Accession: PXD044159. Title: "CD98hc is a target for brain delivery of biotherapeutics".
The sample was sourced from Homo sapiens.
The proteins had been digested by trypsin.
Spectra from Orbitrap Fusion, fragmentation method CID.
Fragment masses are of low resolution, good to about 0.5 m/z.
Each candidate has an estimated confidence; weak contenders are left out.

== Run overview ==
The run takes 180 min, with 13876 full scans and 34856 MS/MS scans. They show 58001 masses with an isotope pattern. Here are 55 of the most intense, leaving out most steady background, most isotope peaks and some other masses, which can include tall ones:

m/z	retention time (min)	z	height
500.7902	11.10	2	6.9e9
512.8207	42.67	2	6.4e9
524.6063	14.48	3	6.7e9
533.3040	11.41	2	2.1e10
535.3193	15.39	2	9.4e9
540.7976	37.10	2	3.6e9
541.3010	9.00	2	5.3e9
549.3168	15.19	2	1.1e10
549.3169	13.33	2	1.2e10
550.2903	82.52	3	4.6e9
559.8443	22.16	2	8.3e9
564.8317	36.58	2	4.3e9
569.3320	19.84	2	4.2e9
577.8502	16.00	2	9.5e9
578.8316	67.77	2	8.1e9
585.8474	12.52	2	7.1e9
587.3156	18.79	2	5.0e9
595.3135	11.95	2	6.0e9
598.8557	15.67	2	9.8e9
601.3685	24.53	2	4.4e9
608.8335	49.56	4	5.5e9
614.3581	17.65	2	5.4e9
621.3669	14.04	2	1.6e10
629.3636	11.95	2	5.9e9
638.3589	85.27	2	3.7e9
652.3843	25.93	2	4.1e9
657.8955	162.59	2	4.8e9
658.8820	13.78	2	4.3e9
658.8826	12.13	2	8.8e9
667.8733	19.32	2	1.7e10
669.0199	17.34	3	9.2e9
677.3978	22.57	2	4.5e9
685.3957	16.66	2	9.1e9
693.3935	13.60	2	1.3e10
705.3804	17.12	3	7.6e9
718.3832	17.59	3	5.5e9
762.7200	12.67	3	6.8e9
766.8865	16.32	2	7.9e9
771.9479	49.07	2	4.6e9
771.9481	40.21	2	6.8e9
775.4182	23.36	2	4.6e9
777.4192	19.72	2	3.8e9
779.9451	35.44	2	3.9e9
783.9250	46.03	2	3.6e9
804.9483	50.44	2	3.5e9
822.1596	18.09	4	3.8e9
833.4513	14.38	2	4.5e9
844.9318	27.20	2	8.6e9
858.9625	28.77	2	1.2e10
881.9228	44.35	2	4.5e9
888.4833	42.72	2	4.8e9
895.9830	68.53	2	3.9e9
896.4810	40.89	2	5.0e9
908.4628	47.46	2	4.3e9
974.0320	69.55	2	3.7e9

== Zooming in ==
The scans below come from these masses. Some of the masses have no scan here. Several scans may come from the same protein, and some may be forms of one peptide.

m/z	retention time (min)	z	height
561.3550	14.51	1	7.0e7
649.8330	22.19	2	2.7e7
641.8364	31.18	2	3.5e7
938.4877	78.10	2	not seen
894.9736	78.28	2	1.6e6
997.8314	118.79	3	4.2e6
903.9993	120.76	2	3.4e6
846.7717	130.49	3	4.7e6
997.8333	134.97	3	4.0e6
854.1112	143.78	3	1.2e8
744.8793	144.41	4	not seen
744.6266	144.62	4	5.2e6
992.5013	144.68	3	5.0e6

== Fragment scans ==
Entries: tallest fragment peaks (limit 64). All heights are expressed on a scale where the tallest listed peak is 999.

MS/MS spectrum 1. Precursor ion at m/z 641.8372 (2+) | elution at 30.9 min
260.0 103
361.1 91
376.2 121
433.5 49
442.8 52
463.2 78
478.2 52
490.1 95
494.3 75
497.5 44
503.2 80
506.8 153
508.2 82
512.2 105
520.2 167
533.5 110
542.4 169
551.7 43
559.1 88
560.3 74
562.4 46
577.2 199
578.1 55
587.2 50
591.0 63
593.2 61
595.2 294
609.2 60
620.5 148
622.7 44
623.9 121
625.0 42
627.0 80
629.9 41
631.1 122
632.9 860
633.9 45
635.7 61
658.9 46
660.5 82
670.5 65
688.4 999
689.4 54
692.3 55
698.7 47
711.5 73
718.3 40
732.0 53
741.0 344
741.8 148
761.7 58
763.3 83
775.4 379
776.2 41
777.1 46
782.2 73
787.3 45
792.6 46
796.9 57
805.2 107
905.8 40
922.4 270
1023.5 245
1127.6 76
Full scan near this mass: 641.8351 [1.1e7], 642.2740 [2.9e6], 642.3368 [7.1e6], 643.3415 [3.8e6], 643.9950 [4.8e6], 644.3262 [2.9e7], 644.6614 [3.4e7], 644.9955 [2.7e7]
Peak identities: 376.2 [y1], 463.2 [y2], 520.2 [y3], 688.4 [y5], 775.4 [y6], 922.4 [y7], 1023.5 [y8], 512.2 [y8^2], 260.0 [b2], 361.1 [b3], 508.2 [b4], 595.2 [b5], 692.3 [b6], 763.3 [b7], 490.1 [b4-18], 577.2 [b5-18], 632.9 [parent-18^2], 689.4 [y5 M+1]
Possible peptides:
* MQTFSPAGSK[+229.1629] (0.99)

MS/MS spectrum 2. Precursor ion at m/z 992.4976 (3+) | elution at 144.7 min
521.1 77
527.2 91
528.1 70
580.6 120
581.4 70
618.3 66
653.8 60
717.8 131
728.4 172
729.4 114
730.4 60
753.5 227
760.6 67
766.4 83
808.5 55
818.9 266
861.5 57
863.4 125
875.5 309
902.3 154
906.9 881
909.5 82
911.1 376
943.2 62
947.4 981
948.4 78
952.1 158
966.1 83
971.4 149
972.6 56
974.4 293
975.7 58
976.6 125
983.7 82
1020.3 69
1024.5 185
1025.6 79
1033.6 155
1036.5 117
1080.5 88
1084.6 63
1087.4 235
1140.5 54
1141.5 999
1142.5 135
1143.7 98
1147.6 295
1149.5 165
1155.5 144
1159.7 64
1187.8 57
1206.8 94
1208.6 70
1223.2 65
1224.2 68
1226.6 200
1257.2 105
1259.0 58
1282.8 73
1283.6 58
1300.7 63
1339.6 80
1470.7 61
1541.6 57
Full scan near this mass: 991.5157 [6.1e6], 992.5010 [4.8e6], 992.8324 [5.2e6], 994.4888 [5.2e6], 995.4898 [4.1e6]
Peak identities: 808.5 [y5], 909.5 [y6], 1024.5 [y7], 1155.5 [y8], 1226.6 [y9], 1339.6 [y10], 1470.7 [y11], 1541.6 [y12], 906.9 [y15^2], 1036.5 [b7], 618.3 [b9^2], 653.8 [b10^2], 717.8 [b11^2], 753.5 [b12^2], 818.9 [b13^2], 875.5 [b14^2], 911.1 [b15^2], 976.6 [b16^2], 1084.6 [b18^2], 1206.8 [b20^2], 1257.2 [b21^2], 1300.7 [b22^2], 1208.6 [y9-18], 1147.6 [b8-17], 1025.6 [y7 M+1]
Possible peptides:
* [+229.1629]-DQLEAHIQAAQAMLAMDTDETSK[+229.1629] (0.99)

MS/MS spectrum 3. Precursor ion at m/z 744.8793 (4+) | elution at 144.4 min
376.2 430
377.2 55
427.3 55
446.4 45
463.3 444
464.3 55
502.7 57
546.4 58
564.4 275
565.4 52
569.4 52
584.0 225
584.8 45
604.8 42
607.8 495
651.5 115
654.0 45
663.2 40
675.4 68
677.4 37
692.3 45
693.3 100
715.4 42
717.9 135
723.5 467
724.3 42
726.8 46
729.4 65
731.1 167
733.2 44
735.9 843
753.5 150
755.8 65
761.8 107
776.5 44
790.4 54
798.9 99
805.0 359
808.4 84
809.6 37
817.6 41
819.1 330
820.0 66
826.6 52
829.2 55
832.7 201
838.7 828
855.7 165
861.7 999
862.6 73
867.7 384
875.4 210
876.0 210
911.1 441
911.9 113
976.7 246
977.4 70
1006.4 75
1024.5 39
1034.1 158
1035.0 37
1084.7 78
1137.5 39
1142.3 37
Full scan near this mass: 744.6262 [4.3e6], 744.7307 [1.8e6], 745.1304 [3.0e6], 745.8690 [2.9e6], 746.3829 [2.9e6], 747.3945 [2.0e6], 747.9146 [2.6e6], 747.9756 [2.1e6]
Peak identities: 376.2 [y1], 463.3 [y2], 564.4 [y3], 693.3 [y4], 808.4 [y5], 1024.5 [y7], 735.9 [y11^2], 731.1 [y18^3], 715.4 [b4], 717.9 [b11^2], 753.5 [b12^2], 819.1 [b13^2], 875.4 [b14^2], 911.1 [b15^2], 976.7 [b16^2], 1034.1 [b17^2], 1084.7 [b18^2], 546.4 [y3-18], 675.4 [y4-18], 790.4 [y5-18], 1006.4 [y7-18], 1137.5 [y8-18], 377.2 [y1 M+1], 464.3 [y2 M+1], 565.4 [y3 M+1]
Possible peptides:
* [+229.1629]-DQLEAHIQAAQAMLAMDTDETSK[+229.1629] via the M+1 peak (0.99)

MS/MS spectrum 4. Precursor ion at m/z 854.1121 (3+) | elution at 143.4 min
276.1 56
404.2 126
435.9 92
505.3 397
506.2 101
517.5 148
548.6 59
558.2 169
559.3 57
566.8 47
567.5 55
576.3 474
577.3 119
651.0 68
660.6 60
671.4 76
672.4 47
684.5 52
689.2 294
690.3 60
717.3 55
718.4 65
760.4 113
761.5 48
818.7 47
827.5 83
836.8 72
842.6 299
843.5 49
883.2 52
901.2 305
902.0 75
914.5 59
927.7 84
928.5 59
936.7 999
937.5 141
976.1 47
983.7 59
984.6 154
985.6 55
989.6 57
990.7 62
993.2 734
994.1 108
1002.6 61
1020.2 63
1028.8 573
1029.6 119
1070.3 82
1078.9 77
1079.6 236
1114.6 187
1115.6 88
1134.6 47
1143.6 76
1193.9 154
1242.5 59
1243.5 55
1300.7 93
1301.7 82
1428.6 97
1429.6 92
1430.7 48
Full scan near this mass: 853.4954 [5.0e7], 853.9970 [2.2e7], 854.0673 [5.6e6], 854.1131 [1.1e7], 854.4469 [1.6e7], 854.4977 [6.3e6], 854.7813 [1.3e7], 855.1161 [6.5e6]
Peak identities: 276.1 [y2], 404.2 [y3], 505.3 [y4], 576.3 [y5], 760.4 [y7], 1002.6 [y9], 566.8 [y10^2], 827.5 [b5], 914.5 [b6], 1114.6 [b8], 1300.7 [b9], 836.8 [b12^2], 901.2 [b13^2], 936.7 [b14^2], 993.2 [b15^2], 1028.8 [b16^2], 1078.9 [b17^2], 1193.9 [b19^2], 671.4 [y6-18], 927.7 [b14-18^2], 1070.3 [b17-18^2], 558.2 [y5-18 or a3], 506.2 [y4 M+1], 577.3 [y5 M+1], 761.5 [y7 M+1], 1115.6 [b8 M+1], 1301.7 [b9 M+1]
Possible peptides:
* [+229.1629]-VQEQLSSLWEENQALATQTR (0.99)

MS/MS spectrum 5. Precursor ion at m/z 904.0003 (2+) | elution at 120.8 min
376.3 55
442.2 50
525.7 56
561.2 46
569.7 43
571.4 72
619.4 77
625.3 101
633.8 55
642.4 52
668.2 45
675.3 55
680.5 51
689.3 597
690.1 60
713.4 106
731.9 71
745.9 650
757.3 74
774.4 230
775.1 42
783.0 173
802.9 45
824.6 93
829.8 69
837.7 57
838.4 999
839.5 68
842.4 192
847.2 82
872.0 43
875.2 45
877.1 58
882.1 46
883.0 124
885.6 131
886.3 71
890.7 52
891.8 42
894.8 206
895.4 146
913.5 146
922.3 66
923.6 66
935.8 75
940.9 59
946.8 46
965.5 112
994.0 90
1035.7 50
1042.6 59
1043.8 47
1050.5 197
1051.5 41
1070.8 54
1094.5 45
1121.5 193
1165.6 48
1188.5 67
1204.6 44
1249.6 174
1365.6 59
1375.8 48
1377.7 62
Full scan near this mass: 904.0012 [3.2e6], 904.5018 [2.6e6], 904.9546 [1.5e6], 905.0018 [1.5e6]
Peak identities: 757.3 [y7], 965.5 [y9], 1094.5 [y10], 1165.6 [y11], 1365.6 [y13], 442.2 [b2], 571.4 [b3], 642.4 [b4], 713.4 [b5], 842.4 [b6], 913.5 [b7], 1050.5 [b8], 1121.5 [b9], 1249.6 [b10], 1377.7 [b11], 689.3 [b11^2], 745.9 [b12^2], 774.4 [b13^2], 838.4 [b14^2], 625.3 [b10^2 or b4-17], 894.8 [parent-18^2], 1051.5 [b8 M+1]
Possible peptides:
* [+229.1629]-LVEAAEAHAQQLGQL (0.99)

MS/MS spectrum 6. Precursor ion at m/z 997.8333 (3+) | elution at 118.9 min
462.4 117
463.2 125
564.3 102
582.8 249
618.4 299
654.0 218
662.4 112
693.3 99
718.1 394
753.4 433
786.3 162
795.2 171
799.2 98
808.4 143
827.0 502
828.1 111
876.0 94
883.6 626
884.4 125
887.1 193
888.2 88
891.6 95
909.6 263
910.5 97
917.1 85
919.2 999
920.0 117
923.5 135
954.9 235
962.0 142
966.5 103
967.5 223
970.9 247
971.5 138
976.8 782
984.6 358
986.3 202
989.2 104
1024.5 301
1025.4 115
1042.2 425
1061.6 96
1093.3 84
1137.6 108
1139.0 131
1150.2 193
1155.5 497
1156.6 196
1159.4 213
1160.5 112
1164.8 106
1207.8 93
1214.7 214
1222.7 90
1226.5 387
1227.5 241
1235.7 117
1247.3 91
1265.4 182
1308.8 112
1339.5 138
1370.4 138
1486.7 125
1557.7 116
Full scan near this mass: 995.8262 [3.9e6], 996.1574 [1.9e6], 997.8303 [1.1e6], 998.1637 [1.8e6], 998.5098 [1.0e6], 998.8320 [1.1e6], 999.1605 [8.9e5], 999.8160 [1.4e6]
Relative to scan 2, the neutral mass is about 16.01 Da heavier. Recurring here: scan 2's b11^2, b12^2, y5, y6, y7, y8, y9 and y10. Moved by the same mass, divided by the ion's charge: that scan's b13^2 to 827.0, b14^2 to 883.6, b15^2 to 919.2, b16^2 to 984.6, b20^2 to 1214.7.
Peak identities: 463.2 [y2], 564.3 [y3], 693.3 [y4], 808.4 [y5], 909.6 [y6], 1024.5 [y7], 1155.5 [y8], 1226.5 [y9], 1339.5 [y10], 1486.7 [y11], 1557.7 [y12], 1139.0 [y19^2], 786.3 [b5], 923.5 [b6], 462.4 [b6^2], 1164.8 [b8], 582.8 [b8^2], 1235.7 [b9], 618.4 [b9^2], 654.0 [b10^2], 718.1 [b11^2], 753.4 [b12^2], 827.0 [b13^2], 883.6 [b14^2], 919.2 [b15^2], 984.6 [b16^2], 1042.2 [b17^2], 1150.2 [b19^2], 1214.7 [b20^2], 1265.4 [b21^2], 1308.8 [b22^2], 1137.6 [y8-18], 910.5 [y6 M+1], 1025.4 [y7 M+1], 1156.6 [y8 M+1], 1227.5 [y9 M+1]
Possible peptides:
* [+229.1629]-DQLEAHIQAAQAM[+15.9949]LAMDTDETSK[+229.1629] (0.99)

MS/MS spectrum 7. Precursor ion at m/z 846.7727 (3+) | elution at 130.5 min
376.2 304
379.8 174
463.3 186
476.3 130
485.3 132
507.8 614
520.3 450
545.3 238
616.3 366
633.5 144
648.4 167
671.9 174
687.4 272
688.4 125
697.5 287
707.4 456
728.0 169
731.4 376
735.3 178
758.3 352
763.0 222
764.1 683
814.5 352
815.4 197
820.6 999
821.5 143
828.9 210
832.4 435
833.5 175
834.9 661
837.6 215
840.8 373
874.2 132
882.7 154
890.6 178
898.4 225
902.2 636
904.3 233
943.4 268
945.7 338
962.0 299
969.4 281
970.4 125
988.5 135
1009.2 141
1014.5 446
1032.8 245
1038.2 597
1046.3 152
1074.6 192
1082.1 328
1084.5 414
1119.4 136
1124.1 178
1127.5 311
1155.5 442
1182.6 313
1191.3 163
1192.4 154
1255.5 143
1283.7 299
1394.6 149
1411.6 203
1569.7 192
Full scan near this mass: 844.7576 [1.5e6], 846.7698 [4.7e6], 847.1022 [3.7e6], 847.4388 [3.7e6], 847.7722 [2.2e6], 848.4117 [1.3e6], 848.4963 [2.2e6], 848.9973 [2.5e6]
Peak identities: 545.3 [y5], 731.4 [y6], 832.4 [y7], 969.4 [y8], 485.3 [y8^2], 1084.5 [y9], 1155.5 [y10], 1283.7 [y11], 1411.6 [y12], 763.0 [y13^2], 962.0 [y18^2], 1119.4 [y21^2], 616.3 [b4], 687.4 [b5], 758.3 [b6], 379.8 [b6^2], 943.4 [b8], 1014.5 [b9], 1127.5 [b10], 1255.5 [b11], 728.0 [b13^2], 1569.7 [b14], 904.3 [b16^2], 1032.8 [b18^2], 1182.6 [b21^2], 633.5 [y11-18^2], 1394.6 [y12-17], 697.5 [y12-18^2], 988.5 [b17-18^2], 1074.6 [b19-18^2], 1124.1 [b20-18^2], 840.8 [parent-18^3], 688.4 [b5 M+1], 833.5 [y7 M+1], 970.4 [y8 M+1]
Possible peptides:
* [+229.1629]-AAEDAAGQALQQADHTWATVVR (0.99)

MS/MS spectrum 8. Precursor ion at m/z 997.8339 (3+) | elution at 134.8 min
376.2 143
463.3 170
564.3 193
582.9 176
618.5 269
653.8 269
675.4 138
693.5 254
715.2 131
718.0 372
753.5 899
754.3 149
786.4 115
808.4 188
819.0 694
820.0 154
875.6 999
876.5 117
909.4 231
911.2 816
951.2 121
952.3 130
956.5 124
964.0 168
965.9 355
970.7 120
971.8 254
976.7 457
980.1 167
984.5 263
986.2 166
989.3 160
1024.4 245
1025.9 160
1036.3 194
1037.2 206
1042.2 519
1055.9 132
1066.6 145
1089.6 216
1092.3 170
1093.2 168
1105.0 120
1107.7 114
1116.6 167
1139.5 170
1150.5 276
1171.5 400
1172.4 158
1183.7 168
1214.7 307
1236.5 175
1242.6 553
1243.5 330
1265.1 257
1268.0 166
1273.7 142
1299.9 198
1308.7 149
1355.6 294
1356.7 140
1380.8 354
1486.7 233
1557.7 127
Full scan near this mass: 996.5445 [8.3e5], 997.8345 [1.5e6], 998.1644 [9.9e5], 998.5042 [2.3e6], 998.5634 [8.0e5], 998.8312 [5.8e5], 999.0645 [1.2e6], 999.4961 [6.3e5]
The same precursor as scan 6, but 16 min later. A modification may sit on another residue here, which would move the fragments between the two sites. The peaks in common include scan 6's y3, y4, y5, y6, y7, y11, y12 and y19^2.
Peak identities: 376.2 [y1], 463.3 [y2], 564.3 [y3], 693.5 [y4], 808.4 [y5], 909.4 [y6], 1024.4 [y7], 1171.5 [y8], 1242.6 [y9], 1355.6 [y10], 1486.7 [y11], 1557.7 [y12], 1139.5 [y19^2], 715.2 [b4], 786.4 [b5], 582.9 [b8^2], 618.5 [b9^2], 653.8 [b10^2], 718.0 [b11^2], 753.5 [b12^2], 819.0 [b13^2], 875.6 [b14^2], 911.2 [b15^2], 984.5 [b16^2], 1042.2 [b17^2], 1150.5 [b19^2], 1214.7 [b20^2], 1265.1 [b21^2], 1308.7 [b22^2], 675.4 [y4-18], 1025.9 [y17-18^2], 1172.4 [y8 M+1], 1243.5 [y9 M+1], 1356.7 [y10 M+1]
Possible peptides:
* [+229.1629]-DQLEAHIQAAQAMLAM[+15.9949]DTDETSK[+229.1629] (0.99)

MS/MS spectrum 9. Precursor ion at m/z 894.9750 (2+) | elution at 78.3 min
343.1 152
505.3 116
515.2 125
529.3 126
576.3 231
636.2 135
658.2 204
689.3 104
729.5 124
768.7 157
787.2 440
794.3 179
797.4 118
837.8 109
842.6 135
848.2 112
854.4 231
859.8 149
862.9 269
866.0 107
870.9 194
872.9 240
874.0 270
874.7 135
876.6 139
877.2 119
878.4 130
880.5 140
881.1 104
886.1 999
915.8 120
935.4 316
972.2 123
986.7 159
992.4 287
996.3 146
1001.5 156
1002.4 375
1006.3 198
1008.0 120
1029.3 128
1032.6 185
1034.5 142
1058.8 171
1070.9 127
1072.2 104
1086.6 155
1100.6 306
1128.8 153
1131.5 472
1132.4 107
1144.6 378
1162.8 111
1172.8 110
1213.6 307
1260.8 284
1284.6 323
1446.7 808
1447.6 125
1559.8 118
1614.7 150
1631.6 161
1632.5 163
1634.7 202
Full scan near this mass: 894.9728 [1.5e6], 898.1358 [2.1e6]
Compared with scan 4, this peptide measures about 771.38 Da lighter. The peaks in common include that scan's y4, y5 and y9. Moved by the same mass: that scan's b8 to 343.1 (b1 here), b9 to 529.3 (b2 here).
Peak identities: 505.3 [y4], 576.3 [y5], 689.3 [y6], 1002.4 [y9], 1131.5 [y10], 1446.7 [y12], 343.1 [b1], 529.3 [b2], 658.2 [b3], 787.2 [b4], 1029.3 [b6], 1100.6 [b7], 1213.6 [b8], 1284.6 [b9], 1614.7 [b12], 886.1 [parent-18^2], 1132.4 [y10 M+1], 1447.6 [y12 M+1]
Possible peptides:
* [+229.1629]-LWEENQALATQTR (0.99)

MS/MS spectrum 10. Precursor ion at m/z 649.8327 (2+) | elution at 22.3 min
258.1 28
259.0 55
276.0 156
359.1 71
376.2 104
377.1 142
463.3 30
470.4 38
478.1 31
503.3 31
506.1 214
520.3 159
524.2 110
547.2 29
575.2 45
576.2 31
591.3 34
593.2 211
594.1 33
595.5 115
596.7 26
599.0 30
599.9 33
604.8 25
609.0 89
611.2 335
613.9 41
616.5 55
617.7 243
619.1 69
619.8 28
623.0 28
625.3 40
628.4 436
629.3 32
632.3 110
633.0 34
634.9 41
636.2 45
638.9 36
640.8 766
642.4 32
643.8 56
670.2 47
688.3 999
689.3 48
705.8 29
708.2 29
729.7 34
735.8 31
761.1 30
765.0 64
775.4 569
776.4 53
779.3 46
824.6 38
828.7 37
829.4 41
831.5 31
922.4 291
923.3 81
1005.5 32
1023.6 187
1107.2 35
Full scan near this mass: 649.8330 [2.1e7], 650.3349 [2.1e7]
Compared with scan 1, this peptide measures about 15.99 Da heavier. Shared peaks include that scan's y1, y2, y3, y5, y6, y7 and y8. Shifted by that mass: scan 1's b2 to 276.0, b3 to 377.1, b4 to 524.2, b5 to 611.2, b6 to 708.2.
Peak identities: 376.2 [y1], 463.3 [y2], 520.3 [y3], 591.3 [y4], 688.3 [y5], 775.4 [y6], 922.4 [y7], 1023.6 [y8], 276.0 [b2], 377.1 [b3], 524.2 [b4], 611.2 [b5], 708.2 [b6], 779.3 [b7], 1005.5 [y8-18], 258.1 [b2-18], 259.0 [b2-17], 359.1 [b3-18], 506.1 [b4-18], 593.2 [b5-18], 640.8 [parent-18^2], 689.3 [y5 M+1], 776.4 [y6 M+1]
Possible peptides:
* M[+15.9949]QTFSPAGSK[+229.1629] (0.99)

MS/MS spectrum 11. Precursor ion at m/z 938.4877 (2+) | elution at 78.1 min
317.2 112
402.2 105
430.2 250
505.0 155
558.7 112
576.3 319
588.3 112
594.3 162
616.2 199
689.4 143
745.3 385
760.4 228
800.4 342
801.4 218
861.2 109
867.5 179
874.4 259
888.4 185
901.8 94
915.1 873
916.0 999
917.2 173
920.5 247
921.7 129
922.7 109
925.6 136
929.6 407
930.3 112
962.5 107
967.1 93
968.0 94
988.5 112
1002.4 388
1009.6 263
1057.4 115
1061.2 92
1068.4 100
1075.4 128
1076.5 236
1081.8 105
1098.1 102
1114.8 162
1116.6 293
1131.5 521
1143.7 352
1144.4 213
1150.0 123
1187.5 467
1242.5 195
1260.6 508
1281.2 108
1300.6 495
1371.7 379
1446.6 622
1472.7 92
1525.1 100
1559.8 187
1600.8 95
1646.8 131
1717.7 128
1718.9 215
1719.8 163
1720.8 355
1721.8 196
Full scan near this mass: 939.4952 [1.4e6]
Against scan 9, the neutral mass is about 87.03 Da heavier. Recurring here: scan 9's y5, y6, y9, y10 and y12. Moved by the same mass: scan 9's b1 to 430.2 (b2 here), b2 to 616.2 (b3 here), b3 to 745.3 (b4 here), b4 to 874.4 (b5 here), b6 to 1116.6 (b7 here).
Peak identities: 576.3 [y5], 689.4 [y6], 760.4 [y7], 888.4 [y8], 1002.4 [y9], 1131.5 [y10], 1260.6 [y11], 1446.6 [y12], 1559.8 [y13], 317.2 [b1], 430.2 [b2], 616.2 [b3], 745.3 [b4], 874.4 [b5], 988.5 [b6], 1116.6 [b7], 1187.5 [b8], 1300.6 [b9], 1371.7 [b10], 1472.7 [b11], 1600.8 [b12], 1242.5 [y11-18], 402.2 [a2], 588.3 [a3], 929.6 [parent-18^2]
Possible peptides:
* [+229.1629]-SLWEENQALATQTR (0.99)

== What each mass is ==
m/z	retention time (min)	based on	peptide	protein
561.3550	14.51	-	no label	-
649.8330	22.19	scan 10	M[+15.9949]QTFSPAGSK[+229.1629]	LAMA5
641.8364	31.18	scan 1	MQTFSPAGSK[+229.1629]	LAMA5
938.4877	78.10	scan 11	[+229.1629]-SLWEENQALATQTR	LAMA5
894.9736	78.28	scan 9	[+229.1629]-LWEENQALATQTR	LAMA5
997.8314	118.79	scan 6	[+229.1629]-DQLEAHIQAAQAM[+15.9949]LAMDTDETSK[+229.1629]	LAMA5
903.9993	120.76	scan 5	[+229.1629]-LVEAAEAHAQQLGQL	LAMA5
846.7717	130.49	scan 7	[+229.1629]-AAEDAAGQALQQADHTWATVVR	LAMA5
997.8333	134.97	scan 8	[+229.1629]-DQLEAHIQAAQAMLAM[+15.9949]DTDETSK[+229.1629]	LAMA5
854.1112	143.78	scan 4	[+229.1629]-VQEQLSSLWEENQALATQTR	LAMA5
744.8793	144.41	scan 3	[+229.1629]-DQLEAHIQAAQAMLAMDTDETSK[+229.1629] via the M+1 peak	LAMA5
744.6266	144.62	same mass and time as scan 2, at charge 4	[+229.1629]-DQLEAHIQAAQAMLAMDTDETSK[+229.1629]	LAMA5
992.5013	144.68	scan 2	[+229.1629]-DQLEAHIQAAQAMLAMDTDETSK[+229.1629]	LAMA5

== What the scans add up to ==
- Scans 1, 2, 3, 4, 5, 6, 7, 8, 9, 10 and 11: 7 peptides of Laminin subunit alpha-5 (LAMA5, O15230). These scans cover residues 2352-2371, 2472-2481, 2484-2498, 2534-2555 and 2605-2627 of its 3695 residues.